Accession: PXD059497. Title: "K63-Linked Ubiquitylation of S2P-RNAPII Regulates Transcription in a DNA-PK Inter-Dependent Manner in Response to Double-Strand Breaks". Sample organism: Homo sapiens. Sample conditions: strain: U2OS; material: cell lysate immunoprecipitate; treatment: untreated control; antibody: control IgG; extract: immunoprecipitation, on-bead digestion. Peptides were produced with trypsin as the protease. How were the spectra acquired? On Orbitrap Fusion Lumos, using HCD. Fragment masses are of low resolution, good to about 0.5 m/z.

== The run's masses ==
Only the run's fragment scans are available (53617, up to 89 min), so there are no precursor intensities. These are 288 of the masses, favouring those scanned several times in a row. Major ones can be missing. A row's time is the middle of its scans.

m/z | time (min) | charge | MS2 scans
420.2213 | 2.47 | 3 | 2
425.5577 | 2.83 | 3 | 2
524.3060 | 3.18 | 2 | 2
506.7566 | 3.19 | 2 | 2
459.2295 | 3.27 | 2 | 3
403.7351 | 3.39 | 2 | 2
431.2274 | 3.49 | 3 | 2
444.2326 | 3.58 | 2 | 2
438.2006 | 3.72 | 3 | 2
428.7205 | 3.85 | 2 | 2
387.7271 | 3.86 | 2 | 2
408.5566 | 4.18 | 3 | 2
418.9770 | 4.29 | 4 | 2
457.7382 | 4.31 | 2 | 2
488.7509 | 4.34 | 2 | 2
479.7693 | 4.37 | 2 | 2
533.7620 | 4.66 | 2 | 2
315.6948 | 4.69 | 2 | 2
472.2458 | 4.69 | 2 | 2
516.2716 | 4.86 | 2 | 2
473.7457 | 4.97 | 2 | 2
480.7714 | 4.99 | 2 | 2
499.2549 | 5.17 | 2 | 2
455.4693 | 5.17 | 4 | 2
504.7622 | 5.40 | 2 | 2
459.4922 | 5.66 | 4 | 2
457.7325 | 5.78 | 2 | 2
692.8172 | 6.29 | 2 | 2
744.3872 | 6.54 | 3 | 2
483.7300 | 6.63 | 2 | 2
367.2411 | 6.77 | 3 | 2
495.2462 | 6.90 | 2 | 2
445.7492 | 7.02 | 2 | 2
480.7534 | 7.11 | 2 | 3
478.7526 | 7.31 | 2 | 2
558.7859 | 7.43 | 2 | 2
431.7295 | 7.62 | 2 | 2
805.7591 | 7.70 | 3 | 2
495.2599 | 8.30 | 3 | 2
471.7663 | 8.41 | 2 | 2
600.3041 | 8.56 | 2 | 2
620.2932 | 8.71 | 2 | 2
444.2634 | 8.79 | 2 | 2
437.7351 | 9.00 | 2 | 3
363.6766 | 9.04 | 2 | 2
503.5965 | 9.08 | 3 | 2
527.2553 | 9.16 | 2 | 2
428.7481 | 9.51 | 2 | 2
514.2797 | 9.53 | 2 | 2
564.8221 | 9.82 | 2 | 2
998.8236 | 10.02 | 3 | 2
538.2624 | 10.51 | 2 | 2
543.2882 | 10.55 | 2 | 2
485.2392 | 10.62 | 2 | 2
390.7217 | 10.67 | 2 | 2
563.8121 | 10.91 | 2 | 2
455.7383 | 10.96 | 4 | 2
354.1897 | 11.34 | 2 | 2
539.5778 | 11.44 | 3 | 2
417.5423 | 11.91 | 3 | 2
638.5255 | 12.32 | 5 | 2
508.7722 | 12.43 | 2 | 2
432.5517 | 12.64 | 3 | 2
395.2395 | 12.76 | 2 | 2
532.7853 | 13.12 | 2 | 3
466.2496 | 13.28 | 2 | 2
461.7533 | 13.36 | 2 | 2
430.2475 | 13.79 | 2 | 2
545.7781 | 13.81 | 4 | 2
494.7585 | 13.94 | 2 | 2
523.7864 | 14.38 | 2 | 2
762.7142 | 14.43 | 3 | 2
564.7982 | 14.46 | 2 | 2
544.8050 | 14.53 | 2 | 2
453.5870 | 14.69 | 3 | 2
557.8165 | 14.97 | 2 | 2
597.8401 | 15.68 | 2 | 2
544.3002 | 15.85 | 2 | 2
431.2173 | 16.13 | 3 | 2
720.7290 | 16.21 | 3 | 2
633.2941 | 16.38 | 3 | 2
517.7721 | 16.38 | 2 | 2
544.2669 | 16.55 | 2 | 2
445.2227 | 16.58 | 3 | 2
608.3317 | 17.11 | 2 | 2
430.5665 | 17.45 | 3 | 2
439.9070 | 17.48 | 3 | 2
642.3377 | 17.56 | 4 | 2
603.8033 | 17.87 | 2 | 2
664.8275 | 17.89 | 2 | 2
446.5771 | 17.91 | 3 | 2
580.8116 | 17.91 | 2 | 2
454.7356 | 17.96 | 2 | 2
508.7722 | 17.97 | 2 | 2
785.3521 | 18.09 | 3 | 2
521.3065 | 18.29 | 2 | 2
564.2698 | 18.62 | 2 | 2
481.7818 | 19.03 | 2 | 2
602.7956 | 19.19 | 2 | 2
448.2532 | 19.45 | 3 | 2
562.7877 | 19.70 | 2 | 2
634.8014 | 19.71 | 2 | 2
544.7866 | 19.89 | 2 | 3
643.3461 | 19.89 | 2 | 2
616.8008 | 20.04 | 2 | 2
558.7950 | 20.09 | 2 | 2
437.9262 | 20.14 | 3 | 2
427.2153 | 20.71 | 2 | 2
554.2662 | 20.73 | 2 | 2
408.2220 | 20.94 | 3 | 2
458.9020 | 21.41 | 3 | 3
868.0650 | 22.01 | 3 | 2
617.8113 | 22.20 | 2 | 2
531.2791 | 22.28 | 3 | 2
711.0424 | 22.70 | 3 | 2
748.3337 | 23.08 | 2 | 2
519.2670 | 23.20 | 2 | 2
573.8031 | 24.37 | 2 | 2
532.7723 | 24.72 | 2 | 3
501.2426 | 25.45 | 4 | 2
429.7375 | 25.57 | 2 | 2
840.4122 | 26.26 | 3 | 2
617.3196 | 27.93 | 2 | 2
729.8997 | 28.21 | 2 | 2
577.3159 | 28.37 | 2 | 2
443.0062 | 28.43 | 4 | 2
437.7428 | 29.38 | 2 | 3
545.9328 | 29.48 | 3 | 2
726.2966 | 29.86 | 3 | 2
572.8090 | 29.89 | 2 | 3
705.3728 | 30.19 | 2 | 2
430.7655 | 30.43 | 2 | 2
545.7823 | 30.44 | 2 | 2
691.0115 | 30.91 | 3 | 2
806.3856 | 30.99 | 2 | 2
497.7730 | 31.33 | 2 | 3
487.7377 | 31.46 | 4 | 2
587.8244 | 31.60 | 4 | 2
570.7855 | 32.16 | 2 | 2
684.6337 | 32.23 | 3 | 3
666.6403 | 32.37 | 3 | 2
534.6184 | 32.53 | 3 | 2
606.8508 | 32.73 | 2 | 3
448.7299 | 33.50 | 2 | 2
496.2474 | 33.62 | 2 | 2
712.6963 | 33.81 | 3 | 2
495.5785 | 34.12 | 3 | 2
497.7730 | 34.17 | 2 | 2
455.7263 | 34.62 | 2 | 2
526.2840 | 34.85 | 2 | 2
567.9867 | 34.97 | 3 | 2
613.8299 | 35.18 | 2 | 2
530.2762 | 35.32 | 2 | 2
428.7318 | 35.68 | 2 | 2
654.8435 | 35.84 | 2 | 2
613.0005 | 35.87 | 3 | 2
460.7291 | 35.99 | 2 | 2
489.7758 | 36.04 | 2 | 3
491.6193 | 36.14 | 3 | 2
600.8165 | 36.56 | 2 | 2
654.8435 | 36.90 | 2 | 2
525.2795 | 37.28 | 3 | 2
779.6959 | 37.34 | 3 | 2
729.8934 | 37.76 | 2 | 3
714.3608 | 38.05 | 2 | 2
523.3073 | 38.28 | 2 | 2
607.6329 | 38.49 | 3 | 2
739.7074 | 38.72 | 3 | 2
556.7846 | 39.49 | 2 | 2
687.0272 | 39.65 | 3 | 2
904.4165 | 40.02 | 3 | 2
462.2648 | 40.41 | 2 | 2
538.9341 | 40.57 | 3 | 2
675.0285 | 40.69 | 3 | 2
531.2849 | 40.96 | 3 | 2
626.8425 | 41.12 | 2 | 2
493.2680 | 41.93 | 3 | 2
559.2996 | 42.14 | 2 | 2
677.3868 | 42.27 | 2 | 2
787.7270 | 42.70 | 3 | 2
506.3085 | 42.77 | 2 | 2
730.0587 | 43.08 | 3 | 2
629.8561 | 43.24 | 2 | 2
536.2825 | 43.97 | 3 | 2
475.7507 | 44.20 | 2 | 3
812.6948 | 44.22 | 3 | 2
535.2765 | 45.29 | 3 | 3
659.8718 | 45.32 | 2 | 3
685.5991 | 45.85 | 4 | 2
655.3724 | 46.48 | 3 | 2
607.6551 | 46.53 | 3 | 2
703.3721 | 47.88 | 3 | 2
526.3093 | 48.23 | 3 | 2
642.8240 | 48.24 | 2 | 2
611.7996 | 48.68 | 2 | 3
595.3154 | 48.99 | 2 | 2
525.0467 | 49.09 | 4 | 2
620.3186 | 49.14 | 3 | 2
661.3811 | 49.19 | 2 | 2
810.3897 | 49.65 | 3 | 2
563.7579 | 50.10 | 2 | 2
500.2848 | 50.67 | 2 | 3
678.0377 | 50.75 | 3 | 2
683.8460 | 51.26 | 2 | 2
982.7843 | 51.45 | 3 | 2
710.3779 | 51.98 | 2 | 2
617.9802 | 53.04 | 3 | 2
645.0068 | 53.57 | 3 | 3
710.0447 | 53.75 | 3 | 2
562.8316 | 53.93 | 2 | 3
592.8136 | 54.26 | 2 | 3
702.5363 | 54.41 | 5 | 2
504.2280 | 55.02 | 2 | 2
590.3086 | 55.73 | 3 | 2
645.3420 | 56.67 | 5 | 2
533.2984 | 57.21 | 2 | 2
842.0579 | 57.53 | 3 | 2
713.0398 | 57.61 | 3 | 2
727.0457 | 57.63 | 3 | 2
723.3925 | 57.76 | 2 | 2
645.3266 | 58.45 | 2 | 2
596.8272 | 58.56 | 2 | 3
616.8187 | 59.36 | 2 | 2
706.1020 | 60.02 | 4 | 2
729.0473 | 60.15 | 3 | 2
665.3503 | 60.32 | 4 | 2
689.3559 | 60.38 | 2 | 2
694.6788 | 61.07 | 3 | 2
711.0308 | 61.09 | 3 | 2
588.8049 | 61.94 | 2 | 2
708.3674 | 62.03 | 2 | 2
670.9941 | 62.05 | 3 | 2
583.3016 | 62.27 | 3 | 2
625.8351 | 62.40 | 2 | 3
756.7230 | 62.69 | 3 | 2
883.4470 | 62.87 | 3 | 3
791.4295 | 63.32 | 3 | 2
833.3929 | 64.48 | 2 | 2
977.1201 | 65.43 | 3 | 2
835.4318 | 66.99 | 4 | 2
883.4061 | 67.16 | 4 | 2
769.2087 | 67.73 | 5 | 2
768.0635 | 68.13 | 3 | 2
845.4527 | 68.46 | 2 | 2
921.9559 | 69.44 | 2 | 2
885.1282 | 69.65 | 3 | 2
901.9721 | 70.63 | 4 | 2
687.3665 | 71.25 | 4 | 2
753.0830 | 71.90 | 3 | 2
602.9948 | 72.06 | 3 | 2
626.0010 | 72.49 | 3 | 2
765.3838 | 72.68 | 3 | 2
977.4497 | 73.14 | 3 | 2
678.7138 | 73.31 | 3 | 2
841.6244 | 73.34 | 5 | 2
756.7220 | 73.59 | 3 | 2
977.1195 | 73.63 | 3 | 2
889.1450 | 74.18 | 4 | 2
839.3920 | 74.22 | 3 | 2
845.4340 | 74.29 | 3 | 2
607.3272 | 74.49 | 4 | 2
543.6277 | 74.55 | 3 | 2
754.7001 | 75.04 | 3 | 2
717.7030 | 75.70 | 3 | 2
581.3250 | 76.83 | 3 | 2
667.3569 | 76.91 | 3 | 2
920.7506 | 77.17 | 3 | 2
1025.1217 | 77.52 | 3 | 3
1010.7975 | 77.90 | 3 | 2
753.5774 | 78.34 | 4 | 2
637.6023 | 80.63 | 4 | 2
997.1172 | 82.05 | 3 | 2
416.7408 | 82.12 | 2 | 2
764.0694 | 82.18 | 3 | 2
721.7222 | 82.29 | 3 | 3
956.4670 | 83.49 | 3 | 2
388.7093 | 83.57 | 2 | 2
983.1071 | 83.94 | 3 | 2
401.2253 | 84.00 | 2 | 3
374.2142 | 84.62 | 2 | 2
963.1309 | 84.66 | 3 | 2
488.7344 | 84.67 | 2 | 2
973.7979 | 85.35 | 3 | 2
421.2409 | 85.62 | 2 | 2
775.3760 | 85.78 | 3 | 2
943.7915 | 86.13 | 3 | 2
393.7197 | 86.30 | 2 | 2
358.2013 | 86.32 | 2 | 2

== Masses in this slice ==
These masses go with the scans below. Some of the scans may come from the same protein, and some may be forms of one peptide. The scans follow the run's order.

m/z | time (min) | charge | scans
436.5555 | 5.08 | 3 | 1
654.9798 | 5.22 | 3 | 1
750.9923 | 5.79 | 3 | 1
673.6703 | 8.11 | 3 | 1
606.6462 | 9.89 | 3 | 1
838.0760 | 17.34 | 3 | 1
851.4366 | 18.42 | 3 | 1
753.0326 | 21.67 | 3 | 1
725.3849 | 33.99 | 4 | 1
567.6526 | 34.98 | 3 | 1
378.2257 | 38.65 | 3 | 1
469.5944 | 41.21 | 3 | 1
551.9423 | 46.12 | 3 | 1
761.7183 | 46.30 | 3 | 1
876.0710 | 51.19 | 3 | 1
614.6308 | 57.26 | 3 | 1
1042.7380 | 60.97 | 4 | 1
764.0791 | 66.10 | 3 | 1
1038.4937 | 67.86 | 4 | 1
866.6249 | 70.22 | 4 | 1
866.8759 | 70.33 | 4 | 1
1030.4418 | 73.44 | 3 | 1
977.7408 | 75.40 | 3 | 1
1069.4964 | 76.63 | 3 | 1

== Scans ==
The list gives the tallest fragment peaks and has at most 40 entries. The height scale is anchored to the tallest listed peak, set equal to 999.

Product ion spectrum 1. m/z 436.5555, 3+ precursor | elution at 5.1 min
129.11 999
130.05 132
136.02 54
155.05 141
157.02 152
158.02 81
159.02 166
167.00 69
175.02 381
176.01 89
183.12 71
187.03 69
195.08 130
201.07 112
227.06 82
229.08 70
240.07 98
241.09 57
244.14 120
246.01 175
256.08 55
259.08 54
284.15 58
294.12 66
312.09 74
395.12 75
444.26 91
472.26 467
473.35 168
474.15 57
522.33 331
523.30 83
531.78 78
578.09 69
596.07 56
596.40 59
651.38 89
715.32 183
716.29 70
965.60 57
Peak labels: 175.02 (y1 +R) | 312.09 (y2 +H) | 522.33 (y4 +PI) | 651.38 (y5 +E) | 965.60 (y8 +GEK) | 531.78 (y9++ +P) | 246.01 (b2 +MN) | 157.02 (y1-H2O) | 294.12 (y2-H2O) | 229.08 (b2-NH3) | 256.08 (b5-H2O++) | 523.30 (y4 isotope)
Interpretation: MNPGEKEPIHR, very high, 99%
From: Biorientation of chromosomes in cell division protein 1-like 1 (BOD1L1, Q8NFC6)

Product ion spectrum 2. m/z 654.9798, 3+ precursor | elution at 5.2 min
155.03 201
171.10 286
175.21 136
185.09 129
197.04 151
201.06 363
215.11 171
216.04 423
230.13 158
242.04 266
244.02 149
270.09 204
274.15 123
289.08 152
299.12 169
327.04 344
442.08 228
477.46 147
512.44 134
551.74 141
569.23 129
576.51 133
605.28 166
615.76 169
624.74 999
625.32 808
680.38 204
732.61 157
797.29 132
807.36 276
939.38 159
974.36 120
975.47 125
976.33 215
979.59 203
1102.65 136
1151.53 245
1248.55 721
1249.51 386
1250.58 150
Peak labels: 605.28 (y5) | 807.36 (y7 +SD) | 1151.53 (y11) | 576.51 (y11++) | 1248.55 (y12 +P) | 624.74 (y12++) | 797.29 (y16++) | 242.04 (b3 +AGL) | 615.76 (y12-H2O++) | 512.44 (b12-H2O++) | 1249.51 (y12 isotope)
Interpretation: AGLESGAEPGDGDSDTTKKK, high, 90%
From: H/ACA ribonucleoprotein complex subunit DKC1 (DKC1, O60832)

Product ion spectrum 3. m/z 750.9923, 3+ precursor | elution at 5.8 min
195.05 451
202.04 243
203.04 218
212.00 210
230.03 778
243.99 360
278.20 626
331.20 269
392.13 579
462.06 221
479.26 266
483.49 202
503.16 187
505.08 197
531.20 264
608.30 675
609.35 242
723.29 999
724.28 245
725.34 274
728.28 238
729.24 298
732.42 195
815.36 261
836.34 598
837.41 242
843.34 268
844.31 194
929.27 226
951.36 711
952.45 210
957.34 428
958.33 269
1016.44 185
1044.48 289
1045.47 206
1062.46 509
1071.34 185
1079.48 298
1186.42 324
Peak labels: 278.20 (y2 +MK) | 392.13 (y3 +N) | 608.30 (y5 +SE) | 723.29 (y6 +D) | 836.34 (y7 +I) | 951.36 (y8 +D) | 1079.48 (y9 +Q) | 230.03 (b2 +TQ) | 729.24 (b6) | 843.34 (b7 +N) | 957.34 (b8 +N) | 479.26 (b8++) | 503.16 (y4-H2O) | 531.20 (y9-H2O++) | 212.00 (b2-H2O) | 202.04 (a2) | 815.36 (a7) | 609.35 (y5 isotope) | 724.28 (y6 isotope) | 837.41 (y7 isotope) | 952.45 (y8 isotope) | 958.33 (b8 isotope)
Interpretation: TQDNRNNNSQQDIDSENMK, very high, 99%
From: Biorientation of chromosomes in cell division protein 1-like 1 (BOD1L1, Q8NFC6)

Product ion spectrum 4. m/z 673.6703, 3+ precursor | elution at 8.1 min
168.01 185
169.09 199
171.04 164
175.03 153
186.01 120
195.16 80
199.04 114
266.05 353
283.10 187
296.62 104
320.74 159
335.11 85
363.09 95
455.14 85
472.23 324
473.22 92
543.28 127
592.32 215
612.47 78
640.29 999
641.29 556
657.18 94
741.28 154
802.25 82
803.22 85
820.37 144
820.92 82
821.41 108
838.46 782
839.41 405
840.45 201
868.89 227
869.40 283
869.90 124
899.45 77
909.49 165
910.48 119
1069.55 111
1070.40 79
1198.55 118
Peak labels: 175.03 (y1 +R) | 472.23 (y4 +PVT) | 543.28 (y5 +A) | 640.29 (y6 +P) | 320.74 (y6++) | 741.28 (y7 +T) | 838.46 (y8 +P) | 909.49 (y9 +A) | 1069.55 (y10 +C[+57.0215]) | 1198.55 (y11 +E) | 869.40 (y16++) | 186.01 (b2 +QG) | 283.10 (b3 +P) | 168.01 (b2-H2O) | 169.09 (b2-NH3) | 266.05 (b3-NH3) | 363.09 (b4-NH3) | 455.14 (y9++ or y4-NH3) | 820.37 (y15++ or y8-H2O) | 473.22 (y4 isotope) | 641.29 (y6 isotope) | 839.41 (y8 isotope) | 910.48 (y9 isotope) | 1070.40 (y10 isotope)
Interpretation: QGPPPSEKEC[+57.0215]APTPAPVTR, very high, 99%
From: Ankyrin repeat domain-containing protein 11 (ANKRD11, Q6UB99)

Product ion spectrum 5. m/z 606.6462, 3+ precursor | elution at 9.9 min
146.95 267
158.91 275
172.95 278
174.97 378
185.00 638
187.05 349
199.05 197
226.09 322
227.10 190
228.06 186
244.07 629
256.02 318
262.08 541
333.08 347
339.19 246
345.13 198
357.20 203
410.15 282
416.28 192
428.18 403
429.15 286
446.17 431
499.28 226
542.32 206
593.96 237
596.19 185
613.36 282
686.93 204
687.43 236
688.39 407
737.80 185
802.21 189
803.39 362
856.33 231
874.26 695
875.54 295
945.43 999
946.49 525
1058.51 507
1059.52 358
Peak labels: 146.95 (y1 +K) | 262.08 (y2 +D) | 333.08 (y3 +A) | 688.39 (y6 +NKL) | 803.39 (y7 +D) | 945.43 (y9 +AA) | 1058.51 (y10 +I) | 593.96 (y11++ +K) | 737.80 (y14++ +TAD) | 187.05 (b2 +AN[+0.9840]) | 244.07 (b3 +G) | 345.13 (b4 +T) | 446.17 (y4 or b5) | 499.28 (b11-H2O++ or b6-H2O) | 686.93 (y13++ or b14++) | 856.33 (b9-NH3 or y8-H2O) | 874.26 (y8 or y17++) | 946.49 (y9 isotope) | 1059.52 (y10 isotope)
Interpretation: AN[+0.9840]GTTADKIAADNKLADK, very high, 98%
From: Immunoglobulin G-binding protein A (spa, P38507, Staphylococcus aureus), a common contaminant

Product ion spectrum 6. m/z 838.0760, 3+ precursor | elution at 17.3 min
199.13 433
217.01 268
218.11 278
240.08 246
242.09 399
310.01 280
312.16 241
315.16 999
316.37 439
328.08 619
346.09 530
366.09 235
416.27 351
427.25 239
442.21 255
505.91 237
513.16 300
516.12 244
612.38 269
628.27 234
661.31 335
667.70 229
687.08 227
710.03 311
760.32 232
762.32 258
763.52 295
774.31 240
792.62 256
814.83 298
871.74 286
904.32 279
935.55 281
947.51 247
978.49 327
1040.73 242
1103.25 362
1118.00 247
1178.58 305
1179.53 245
Peak labels: 218.11 (y2 +AK) | 315.16 (y3 +P) | 416.27 (y4 +T) | 366.09 (y7++ +TVD) | 935.55 (y9 +GF) | 1178.58 (y12 +GGE) | 762.32 (y15++ +SKE) | 217.01 (b2 +ES) | 346.09 (b3 +E) | 667.70 (b12++) | 628.27 (b18+++) | 661.31 (b19+++ +V) | 612.38 (y6-H2O) | 199.13 (b2-H2O) | 328.08 (b3-H2O) | 427.25 (b4-H2O) | 1179.53 (y12 isotope)
Interpretation: ESEVLKTSDSKEGGEGFTVDTPAK at M+1, high, 90%
From: Biorientation of chromosomes in cell division protein 1-like 1 (BOD1L1, Q8NFC6)

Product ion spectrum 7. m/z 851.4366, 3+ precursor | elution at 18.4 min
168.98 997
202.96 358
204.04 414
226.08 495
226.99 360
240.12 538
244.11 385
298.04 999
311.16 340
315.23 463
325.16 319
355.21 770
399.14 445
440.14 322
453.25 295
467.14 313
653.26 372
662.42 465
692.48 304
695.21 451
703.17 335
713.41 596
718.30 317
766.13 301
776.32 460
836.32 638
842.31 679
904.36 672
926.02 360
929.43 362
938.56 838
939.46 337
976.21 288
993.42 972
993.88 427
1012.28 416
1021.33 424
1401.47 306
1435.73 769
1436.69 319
Peak labels: 244.11 (y2 +PK) | 315.23 (y3 +A) | 713.41 (y7) | 938.56 (y9 +PK) | 1435.73 (y14) | 718.30 (y14++) | 993.42 (y20++) | 662.42 (y20+++) | 311.16 (b4) | 226.08 (y2-H2O) | 939.46 (y9 isotope) | 1436.69 (y14 isotope)
Interpretation: AAAPAEGPPGGIQPEAAEPKPTAEAPK, high, 90%
From: Ankyrin repeat domain-containing protein 11 (ANKRD11, Q6UB99)

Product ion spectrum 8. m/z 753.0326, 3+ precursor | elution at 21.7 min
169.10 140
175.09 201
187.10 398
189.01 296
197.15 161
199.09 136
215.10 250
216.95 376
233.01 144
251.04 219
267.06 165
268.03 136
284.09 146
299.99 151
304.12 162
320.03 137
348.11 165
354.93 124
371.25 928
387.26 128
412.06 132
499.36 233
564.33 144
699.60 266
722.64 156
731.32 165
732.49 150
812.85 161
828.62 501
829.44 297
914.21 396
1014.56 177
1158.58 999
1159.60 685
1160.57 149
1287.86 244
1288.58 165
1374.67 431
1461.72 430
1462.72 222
Peak labels: 175.09 (y1 +R) | 371.25 (y3 +PV) | 499.36 (y4 +K) | 699.60 (y6 +SL) | 828.62 (y7 +E) | 1014.56 (y9 +SV) | 1158.58 (y11 +GS) | 387.26 (y11+++) | 1374.67 (y13 +SE) | 1461.72 (y14 +S) | 731.32 (y14++) | 812.85 (y15++ +Y) | 914.21 (y17++ +SD) | 215.10 (b2 +LT) | 197.15 (b2-H2O) | 284.09 (b3-H2O) | 187.10 (a2) | 829.44 (y7 isotope) | 1159.60 (y11 isotope) | 1462.72 (y14 isotope)
Interpretation: LTSESDYSSEGSSVESLKPVR, very high, 99%
From: Ankyrin repeat domain-containing protein 11 (ANKRD11, Q6UB99)

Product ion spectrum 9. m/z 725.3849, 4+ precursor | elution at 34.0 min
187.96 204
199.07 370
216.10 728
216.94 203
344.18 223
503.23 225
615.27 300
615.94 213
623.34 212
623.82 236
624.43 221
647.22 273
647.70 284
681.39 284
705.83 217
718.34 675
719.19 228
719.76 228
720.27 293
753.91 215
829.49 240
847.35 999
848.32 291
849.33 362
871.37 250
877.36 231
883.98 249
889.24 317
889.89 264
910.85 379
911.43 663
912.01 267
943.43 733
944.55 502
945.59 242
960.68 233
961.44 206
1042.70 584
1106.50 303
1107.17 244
Peak labels: 503.23 (y4) | 718.34 (y7 +GGT) | 847.35 (y8 +E) | 911.43 (y17++) | 1106.50 (y20++ +EYV) | 216.10 (b2 +SQ) | 877.36 (b16++) | 623.34 (b17+++ +N) | 647.22 (b18+++ +A) | 829.49 (y8-H2O) | 199.07 (b2-NH3) | 187.96 (a2 or y3++) | 344.18 (b3 or b7++) | 960.68 (y18++ or y9) | 719.19 (y7 isotope) | 848.32 (y8 isotope)
Interpretation: SQQSAGKEYVGIVRLHNAIEGGTQLSR, high, 90%
From: H/ACA ribonucleoprotein complex subunit DKC1 (DKC1, O60832)

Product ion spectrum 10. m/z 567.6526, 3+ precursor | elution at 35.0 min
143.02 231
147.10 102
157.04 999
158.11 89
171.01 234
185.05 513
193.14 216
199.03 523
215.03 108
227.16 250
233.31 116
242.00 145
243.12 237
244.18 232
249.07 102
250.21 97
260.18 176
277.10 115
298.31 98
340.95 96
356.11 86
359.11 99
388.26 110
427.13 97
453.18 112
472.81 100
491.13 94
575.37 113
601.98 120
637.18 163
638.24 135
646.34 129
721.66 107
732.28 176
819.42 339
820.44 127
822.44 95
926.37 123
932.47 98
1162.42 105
Peak labels: 147.10 (y1 +K) | 260.18 (y2 +L) | 388.26 (y3 +K) | 732.28 (y6 +TEN) | 819.42 (y7 +S) | 932.47 (y8 +L) | 185.05 (b2 +AI) | 298.31 (b3 +L) | 721.66 (b13++) | 243.12 (y2-NH3) | 157.04 (a2) | 820.44 (y7 isotope)
Interpretation: AILLENDLSTENKLK, very high, 99%
From: Ankyrin repeat domain-containing protein 11 (ANKRD11, Q6UB99)

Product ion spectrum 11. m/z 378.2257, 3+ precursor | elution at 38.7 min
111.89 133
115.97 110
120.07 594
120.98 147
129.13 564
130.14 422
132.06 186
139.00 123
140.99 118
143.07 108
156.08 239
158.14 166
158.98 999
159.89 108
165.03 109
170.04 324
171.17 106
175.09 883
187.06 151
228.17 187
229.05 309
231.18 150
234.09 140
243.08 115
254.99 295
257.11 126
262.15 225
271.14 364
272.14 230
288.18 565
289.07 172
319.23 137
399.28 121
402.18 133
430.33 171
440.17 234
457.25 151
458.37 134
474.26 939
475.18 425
Peak labels: 175.09 (y1 +R) | 288.18 (y2 +L) | 474.26 (y3 +W) | 228.17 (b2 +VK) | 457.25 (y3-NH3) | 120.07 (imm(F)) | 158.98 (imm(W))
Interpretation: VKNFGIWLR, moderate, 65%; or something else, very low, 35%
From: Large ribosomal subunit protein eL20 (RPL18A, Q02543), if the peptide is right

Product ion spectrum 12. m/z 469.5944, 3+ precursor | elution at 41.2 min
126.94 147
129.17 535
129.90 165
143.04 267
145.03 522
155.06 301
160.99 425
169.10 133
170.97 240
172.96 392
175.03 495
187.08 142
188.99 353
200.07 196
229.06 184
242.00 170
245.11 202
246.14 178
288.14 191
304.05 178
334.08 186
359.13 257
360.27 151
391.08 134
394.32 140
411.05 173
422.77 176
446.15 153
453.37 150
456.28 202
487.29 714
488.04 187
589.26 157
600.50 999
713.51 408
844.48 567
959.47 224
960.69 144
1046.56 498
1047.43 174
Peak labels: 175.03 (y1 +R) | 246.14 (y2 +A) | 359.13 (y3 +L) | 487.29 (y4 +K) | 600.50 (y5 +L) | 713.51 (y6 +L) | 844.48 (y7 +M) | 422.77 (y7++) | 959.47 (y8 +D) | 1046.56 (y9 +S) | 446.15 (y12+++ +TST) | 172.96 (b2 +AT) | 229.06 (y2-NH3) | 155.06 (b2-H2O) | 242.00 (b3-H2O) | 145.03 (a2) | 1047.43 (y9 isotope)
Interpretation: ATSTSDMLLKLAR, very high, 99%
From: Pre-mRNA-splicing factor RBM22 (RBM22, Q9NW64)

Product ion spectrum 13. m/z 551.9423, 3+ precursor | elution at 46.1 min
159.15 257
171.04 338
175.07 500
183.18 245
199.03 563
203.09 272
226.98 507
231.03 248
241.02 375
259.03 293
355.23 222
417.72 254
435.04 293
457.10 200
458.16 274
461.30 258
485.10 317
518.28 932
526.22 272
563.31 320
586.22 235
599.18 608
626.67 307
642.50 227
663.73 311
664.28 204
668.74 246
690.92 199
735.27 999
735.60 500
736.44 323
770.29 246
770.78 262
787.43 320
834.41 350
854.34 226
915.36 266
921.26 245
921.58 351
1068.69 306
Peak labels: 175.07 (y1 +R) | 435.04 (y3 +LF) | 563.31 (y4 +K) | 735.27 (y6 +GD) | 834.41 (y7 +V) | 417.72 (y7++) | 921.58 (y8 +S) | 461.30 (y8++) | 1068.69 (y9 +F) | 599.18 (y10++ +E) | 663.73 (y11++ +E) | 518.28 (y13+++ +PE) | 199.03 (b2 +TP) | 457.10 (b4 +EE) | 586.22 (b5 +E) | 171.04 (a2) | 526.22 (y9-NH3++ or y9-H2O++)
Interpretation: TPEEEFSVGDKLFR, very high, 99%
From: Ankyrin repeat domain-containing protein 11 (ANKRD11, Q6UB99)

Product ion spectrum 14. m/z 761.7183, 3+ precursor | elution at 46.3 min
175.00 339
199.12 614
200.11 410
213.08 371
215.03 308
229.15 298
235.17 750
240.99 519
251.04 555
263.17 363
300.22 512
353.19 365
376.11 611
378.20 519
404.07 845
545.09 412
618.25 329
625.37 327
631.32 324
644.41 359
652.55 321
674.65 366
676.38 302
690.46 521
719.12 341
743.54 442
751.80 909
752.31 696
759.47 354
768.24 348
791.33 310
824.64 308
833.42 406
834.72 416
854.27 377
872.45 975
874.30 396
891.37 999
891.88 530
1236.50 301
Peak labels: 644.41 (y6) | 743.54 (y7 +V) | 872.45 (y8 +E) | 751.80 (y14++) | 833.42 (y15++ +Y) | 891.37 (y16++ +D) | 240.99 (b2 +[-17.0265]-QE) | 404.07 (b3 +Y) | 618.25 (b5 +VD) | 229.15 (y2-NH3) | 213.08 (a2) | 376.11 (a3)
Interpretation: [-17.0265]-QEYVDYSESAKKEVVAEVVK, high, 90%
From: H/ACA ribonucleoprotein complex subunit DKC1 (DKC1, O60832)

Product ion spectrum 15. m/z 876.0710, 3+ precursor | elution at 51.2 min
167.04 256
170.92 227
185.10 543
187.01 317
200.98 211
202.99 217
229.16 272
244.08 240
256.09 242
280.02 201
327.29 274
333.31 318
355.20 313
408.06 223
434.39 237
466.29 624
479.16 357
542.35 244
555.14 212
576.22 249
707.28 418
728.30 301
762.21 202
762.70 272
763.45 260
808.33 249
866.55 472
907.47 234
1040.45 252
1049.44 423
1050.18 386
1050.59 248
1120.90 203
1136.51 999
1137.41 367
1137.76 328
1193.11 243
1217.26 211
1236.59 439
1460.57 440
Peak labels: 333.31 (y3 +ASR) | 167.04 (y3++) | 434.39 (y4 +T) | 1049.44 (y10) | 1136.51 (y11 +S) | 200.98 (b2 +VT) | 707.28 (b6) | 907.47 (b8 +EA) | 1040.45 (b20++) | 244.08 (y2-H2O) | 1217.26 (b24-H2O++) | 808.33 (a7 or b16-H2O++) | 1137.41 (y11 isotope)
Interpretation: VTTEEFEAPMPSAVSGDDSQLTASR at M+1, high, 90%
From: Biorientation of chromosomes in cell division protein 1-like 1 (BOD1L1, Q8NFC6)

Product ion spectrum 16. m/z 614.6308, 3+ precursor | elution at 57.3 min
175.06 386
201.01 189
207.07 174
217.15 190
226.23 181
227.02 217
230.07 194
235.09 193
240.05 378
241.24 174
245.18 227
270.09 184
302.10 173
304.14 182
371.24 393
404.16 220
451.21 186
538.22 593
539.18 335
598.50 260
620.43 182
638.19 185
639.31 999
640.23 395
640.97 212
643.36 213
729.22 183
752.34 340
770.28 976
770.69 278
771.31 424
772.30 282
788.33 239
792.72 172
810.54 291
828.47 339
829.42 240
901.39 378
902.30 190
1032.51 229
Peak labels: 175.06 (y1 +R) | 304.14 (y2 +E) | 451.21 (y3 +F) | 226.23 (y3++) | 538.22 (y4 +S) | 639.31 (y5 +T) | 770.28 (y6 +M) | 901.39 (y7 +M) | 792.72 (y14++) | 371.24 (b3 +EKL) | 828.47 (b8) | 240.05 (b2-H2O) | 230.07 (a2) | 640.23 (y5 isotope) | 902.30 (y7 isotope)
Interpretation: EKLLGDGDLMMTSFER, very high, 99%
From: Ankyrin repeat domain-containing protein 11 (ANKRD11, Q6UB99)

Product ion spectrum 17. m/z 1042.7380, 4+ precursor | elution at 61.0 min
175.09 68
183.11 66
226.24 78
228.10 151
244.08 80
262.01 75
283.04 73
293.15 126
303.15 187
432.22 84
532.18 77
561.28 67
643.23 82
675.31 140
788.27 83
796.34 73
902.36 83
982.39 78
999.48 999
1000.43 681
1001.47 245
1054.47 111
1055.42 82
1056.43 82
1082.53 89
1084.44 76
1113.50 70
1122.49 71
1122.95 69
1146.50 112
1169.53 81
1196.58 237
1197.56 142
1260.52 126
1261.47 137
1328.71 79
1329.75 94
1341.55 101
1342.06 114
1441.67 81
Peak labels: 175.09 (y1 +R) | 303.15 (y2 +Q) | 432.22 (y3 +E) | 561.28 (y4 +E) | 675.31 (y5 +N) | 788.27 (y6 +L) | 902.36 (y7 +N) | 999.48 (y8 +P) | 1146.50 (y9 +M[+15.9949]) | 1260.52 (y10 +N) | 1056.43 (y17++) | 228.10 (b2 +LN) | 643.23 (b6) | 1054.47 (b10) | 1169.53 (b11 +N[+0.9840]) | 1122.49 (b20++) | 1342.06 (b23++ +FYE) | 982.39 (y8-NH3) | 1000.43 (y8 isotope) | 1055.42 (b10 isotope)
Interpretation: LNESQAPKADN[+0.9840]NFNKEQQNAFYEILNM[+15.9949]PNLNEEQR, low, 40%; or LNESQAPKADNNFNKEQQN[+0.9840]AFYEILNM[+15.9949]PNLNEEQR, very low, 15%; or LNESQAPKADNNFN[+0.9840]KEQQNAFYEILNM[+15.9949]PNLNEEQR, very low, 10%; or LNESQAPKADNN[+0.9840]FNKEQQNAFYEILNM[+15.9949]PNLNEEQR, very low, 10%; or something else, very low, 25%
The peaks do not settle the modification site.
From: Immunoglobulin G-binding protein A (spa, P38507, Staphylococcus aureus), a common contaminant, if the peptide is right

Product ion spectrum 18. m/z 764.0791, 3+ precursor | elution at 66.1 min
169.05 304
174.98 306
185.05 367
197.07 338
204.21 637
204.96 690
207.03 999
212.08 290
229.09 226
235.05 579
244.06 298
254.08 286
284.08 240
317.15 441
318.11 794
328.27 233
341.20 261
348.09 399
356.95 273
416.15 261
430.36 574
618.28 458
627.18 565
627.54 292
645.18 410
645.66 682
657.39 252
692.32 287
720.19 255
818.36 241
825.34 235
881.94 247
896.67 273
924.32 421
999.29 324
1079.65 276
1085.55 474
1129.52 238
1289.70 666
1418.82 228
Peak labels: 204.21 (y2 +GK) | 317.15 (y3 +L) | 430.36 (y4 +L) | 657.39 (y6 +NL) | 1085.55 (y10) | 627.18 (y11++ +S[+79.9663]) | 416.15 (b4) | 924.32 (b9) | 720.19 (y14-H3PO4++) | 169.05 (b2-NH3) | 825.34 (b16-H3PO4++) | 881.94 (b17-H3PO4++)
Interpretation: KGETPLKVANS[+79.9663]PTMVNLLLGK, high, 90%
From: Ankyrin repeat domain-containing protein 11 (ANKRD11, Q6UB99)

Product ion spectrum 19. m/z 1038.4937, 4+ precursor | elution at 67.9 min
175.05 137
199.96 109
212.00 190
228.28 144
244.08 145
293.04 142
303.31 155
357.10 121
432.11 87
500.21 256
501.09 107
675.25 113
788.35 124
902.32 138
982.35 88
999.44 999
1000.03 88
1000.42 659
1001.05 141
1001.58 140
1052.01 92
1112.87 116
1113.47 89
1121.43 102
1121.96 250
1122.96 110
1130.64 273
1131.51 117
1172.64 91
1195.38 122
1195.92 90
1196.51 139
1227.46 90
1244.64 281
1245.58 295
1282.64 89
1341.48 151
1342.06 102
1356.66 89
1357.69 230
Peak labels: 175.05 (y1 +R) | 303.31 (y2 +Q) | 432.11 (y3 +E) | 675.25 (y5 +NE) | 788.35 (y6 +L) | 902.32 (y7 +N) | 999.44 (y8 +P) | 500.21 (y8++) | 1130.64 (y9 +M) | 1244.64 (y10 +N) | 1357.69 (y11 +L) | 228.28 (b2 +LN) | 357.10 (b3 +E) | 1282.64 (b12) | 1121.43 (b20++) | 1195.38 (b21++ +F) | 1341.48 (b23++ +YE) | 982.35 (y8-NH3) | 1113.47 (y9-NH3) | 1227.46 (y10-NH3) | 199.96 (a2) | 1131.51 (y9 isotope)
Interpretation: LNESQAPKADNNFNKEQQNAFYEILNMPNLNEEQR, high, 90%
From: Immunoglobulin G-binding protein A (spa, P38507, Staphylococcus aureus), a common contaminant

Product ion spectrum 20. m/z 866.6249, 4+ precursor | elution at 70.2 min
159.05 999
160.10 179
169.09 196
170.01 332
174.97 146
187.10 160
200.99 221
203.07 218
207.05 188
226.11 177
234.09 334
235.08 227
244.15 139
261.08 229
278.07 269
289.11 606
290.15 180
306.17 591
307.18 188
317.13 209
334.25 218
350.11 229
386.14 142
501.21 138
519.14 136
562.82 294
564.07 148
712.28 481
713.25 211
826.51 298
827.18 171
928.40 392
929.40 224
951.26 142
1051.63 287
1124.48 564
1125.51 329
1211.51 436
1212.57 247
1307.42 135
Peak labels: 278.07 (y2 +MK) | 712.28 (y5 +YRD) | 827.18 (y6 +D) | 928.40 (y7 +T) | 1124.48 (y9 +PV) | 562.82 (y9++) | 1211.51 (y10 +S) | 951.26 (y16++) | 334.25 (b2 +WF) | 261.08 (y2-NH3) | 519.14 (b4-NH3) | 306.17 (a2) | 159.05 (imm(W)) | 713.25 (y5 isotope) | 929.40 (y7 isotope) | 1125.51 (y9 isotope) | 1212.57 (y10 isotope)
Interpretation: WFSDLSDSSFDFKGEDSWDSPVTDYRDMK at M+1, high, 90%
From: Ankyrin repeat domain-containing protein 11 (ANKRD11, Q6UB99)

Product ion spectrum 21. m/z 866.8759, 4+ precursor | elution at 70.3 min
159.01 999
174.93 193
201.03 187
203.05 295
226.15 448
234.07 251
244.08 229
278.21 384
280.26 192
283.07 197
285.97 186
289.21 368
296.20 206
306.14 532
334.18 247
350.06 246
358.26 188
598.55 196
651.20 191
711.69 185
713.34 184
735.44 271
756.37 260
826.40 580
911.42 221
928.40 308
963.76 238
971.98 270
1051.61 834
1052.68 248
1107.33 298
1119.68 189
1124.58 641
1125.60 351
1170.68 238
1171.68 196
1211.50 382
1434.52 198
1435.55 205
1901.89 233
Peak labels: 278.21 (y2 +MK) | 928.40 (y7) | 1124.58 (y9 +PV) | 1211.50 (y10 +S) | 334.18 (b2 +WF) | 1434.52 (b12) | 911.42 (y7-NH3) | 306.14 (a2) | 159.01 (imm(W)) | 1125.60 (y9 isotope) | 1435.55 (b12 isotope)
Interpretation: WFSDLSDSSFDFKGEDSWDSPVTDYRDMK at M+2, high, 90%
From: Ankyrin repeat domain-containing protein 11 (ANKRD11, Q6UB99)

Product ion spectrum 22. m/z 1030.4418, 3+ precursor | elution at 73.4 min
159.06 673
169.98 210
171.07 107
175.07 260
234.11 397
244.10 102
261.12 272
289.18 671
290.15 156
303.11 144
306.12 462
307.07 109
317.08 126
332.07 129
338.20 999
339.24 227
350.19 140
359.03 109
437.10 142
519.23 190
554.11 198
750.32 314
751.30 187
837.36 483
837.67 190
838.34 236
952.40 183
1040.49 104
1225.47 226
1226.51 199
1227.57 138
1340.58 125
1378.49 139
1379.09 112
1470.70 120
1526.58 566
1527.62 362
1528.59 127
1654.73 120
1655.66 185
Peak labels: 175.07 (y1 +R) | 338.20 (y2 +Y) | 554.11 (y4 +TD) | 750.32 (y6 +PV) | 837.36 (y7 +S) | 952.40 (y8 +D) | 1225.47 (y10 +SW) | 1340.58 (y11 +D) | 1526.58 (y13 +GE) | 1654.73 (y14 +K) | 1378.49 (y24++) | 317.08 (b2-NH3) | 306.12 (a2) | 159.06 (imm(W)) | 751.30 (y6 isotope) | 1226.51 (y10 isotope) | 1527.62 (y13 isotope)
Interpretation: WFSDLSDSSFDFKGEDSWDSPVTDYR at M+1, high, 90%
From: Ankyrin repeat domain-containing protein 11 (ANKRD11, Q6UB99)

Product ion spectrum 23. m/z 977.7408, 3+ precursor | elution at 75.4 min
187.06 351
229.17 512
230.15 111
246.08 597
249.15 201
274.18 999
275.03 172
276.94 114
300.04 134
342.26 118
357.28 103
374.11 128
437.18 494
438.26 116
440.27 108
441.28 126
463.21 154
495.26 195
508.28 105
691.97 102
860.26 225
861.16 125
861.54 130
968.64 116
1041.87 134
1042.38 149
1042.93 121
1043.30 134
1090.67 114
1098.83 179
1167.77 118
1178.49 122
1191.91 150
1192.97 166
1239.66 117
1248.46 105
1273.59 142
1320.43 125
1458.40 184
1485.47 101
Peak labels: 495.26 (y5) | 860.26 (y15++) | 968.64 (y17++ +TD) | 1042.38 (y18++ +F) | 1098.83 (y19++ +I) | 1191.91 (y21++ +AD) | 1248.46 (y22++ +I) | 274.18 (b2 +SW) | 437.18 (b3 +Y) | 246.08 (a2)
Interpretation: SWYIADIFTDESEDDRDSC[+57.0215]MGSGFK, high, 90%
From: Ankyrin repeat domain-containing protein 11 (ANKRD11, Q6UB99)

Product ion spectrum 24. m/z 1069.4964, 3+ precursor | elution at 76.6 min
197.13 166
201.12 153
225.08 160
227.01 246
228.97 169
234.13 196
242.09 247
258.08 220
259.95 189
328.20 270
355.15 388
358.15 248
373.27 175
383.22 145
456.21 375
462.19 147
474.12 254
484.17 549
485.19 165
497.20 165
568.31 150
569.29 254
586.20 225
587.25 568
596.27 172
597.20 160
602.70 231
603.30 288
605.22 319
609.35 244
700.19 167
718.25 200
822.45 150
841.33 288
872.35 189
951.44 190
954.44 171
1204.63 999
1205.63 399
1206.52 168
Peak labels: 234.13 (y2 +SK) | 462.19 (y4 +EV) | 609.35 (y5 +F) | 355.15 (y6++ +V) | 822.45 (y7 +N) | 951.44 (y8 +E) | 1204.63 (y11 +PGV) | 602.70 (y11++) | 259.95 (b3 +SGD) | 605.22 (b6 +MTL) | 718.25 (b7 +I) | 242.09 (b3-H2O) | 474.12 (b5-H2O) | 587.25 (b6-H2O) | 1205.63 (y11 isotope)
Interpretation: SGDMTLIPEQEPMEIDSEPGVENVFEVSK, high, 90%
From: Biorientation of chromosomes in cell division protein 1-like 1 (BOD1L1, Q8NFC6)

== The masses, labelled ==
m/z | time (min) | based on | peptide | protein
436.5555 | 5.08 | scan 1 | MNPGEKEPIHR | BOD1L1
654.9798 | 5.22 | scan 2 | AGLESGAEPGDGDSDTTKKK | DKC1
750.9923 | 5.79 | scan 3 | TQDNRNNNSQQDIDSENMK | BOD1L1
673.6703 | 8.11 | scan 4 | QGPPPSEKEC[+57.0215]APTPAPVTR | ANKRD11
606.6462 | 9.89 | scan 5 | AN[+0.9840]GTTADKIAADNKLADK | spa of Staphylococcus aureus, a contaminant
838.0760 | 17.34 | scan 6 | ESEVLKTSDSKEGGEGFTVDTPAK at M+1 | BOD1L1
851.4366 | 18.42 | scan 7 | AAAPAEGPPGGIQPEAAEPKPTAEAPK | ANKRD11
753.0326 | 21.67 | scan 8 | LTSESDYSSEGSSVESLKPVR | ANKRD11
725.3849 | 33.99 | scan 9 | SQQSAGKEYVGIVRLHNAIEGGTQLSR | DKC1
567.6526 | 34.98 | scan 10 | AILLENDLSTENKLK | ANKRD11
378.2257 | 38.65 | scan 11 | VKNFGIWLR (uncertain) | RPL18A, if the peptide is right
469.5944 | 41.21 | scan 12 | ATSTSDMLLKLAR | RBM22
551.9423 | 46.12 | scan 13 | TPEEEFSVGDKLFR | ANKRD11
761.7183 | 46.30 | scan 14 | [-17.0265]-QEYVDYSESAKKEVVAEVVK | DKC1
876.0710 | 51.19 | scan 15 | VTTEEFEAPMPSAVSGDDSQLTASR at M+1 | BOD1L1
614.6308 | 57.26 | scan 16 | EKLLGDGDLMMTSFER | ANKRD11
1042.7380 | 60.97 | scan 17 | LNESQAPKADN[+0.9840]NFNKEQQNAFYEILNM[+15.9949]PNLNEEQR (only a guess) | spa of Staphylococcus aureus, a contaminant, if the peptide is right
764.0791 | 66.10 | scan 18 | KGETPLKVANS[+79.9663]PTMVNLLLGK | ANKRD11
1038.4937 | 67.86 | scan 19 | LNESQAPKADNNFNKEQQNAFYEILNMPNLNEEQR | spa of Staphylococcus aureus, a contaminant
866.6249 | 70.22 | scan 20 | WFSDLSDSSFDFKGEDSWDSPVTDYRDMK at M+1 | ANKRD11
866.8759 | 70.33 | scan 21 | WFSDLSDSSFDFKGEDSWDSPVTDYRDMK at M+2 | ANKRD11
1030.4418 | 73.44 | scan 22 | WFSDLSDSSFDFKGEDSWDSPVTDYR at M+1 | ANKRD11
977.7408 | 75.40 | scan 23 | SWYIADIFTDESEDDRDSC[+57.0215]MGSGFK | ANKRD11
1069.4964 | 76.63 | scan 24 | SGDMTLIPEQEPMEIDSEPGVENVFEVSK | BOD1L1

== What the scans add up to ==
- Scans 1, 3, 6, 15 and 24: 5 peptides of Biorientation of chromosomes in cell division protein 1-like 1 (BOD1L1, Q8NFC6). These scans cover residues 1108-1155, 1216-1226, 1334-1357 and 2110-2134 of its 3051 residues.
- Scans 2, 9 and 14: 3 peptides of H/ACA ribonucleoprotein complex subunit DKC1 (DKC1, O60832). These scans cover residues 145-171, 414-433 and 481-500 of its 514 residues.
- Scans 4, 7, 8, 10, 13, 16, 18, 20, 21, 22 and 23: 10 peptides of Ankyrin repeat domain-containing protein 11 (ANKRD11, Q6UB99). These scans cover residues 266-286, 573-593, 671-685, 841-869, 1112-1136, 1570-1585, 1798-1811, 2299-2325 and 2350-2368 of its 2663 residues.
- Scans 5 and 19: 2 peptides of Immunoglobulin G-binding protein A (spa, P38507, Staphylococcus aureus), a common contaminant. These scans cover residues 146-180 and 429-446 of its 508 residues. Scan 17 may belong here too.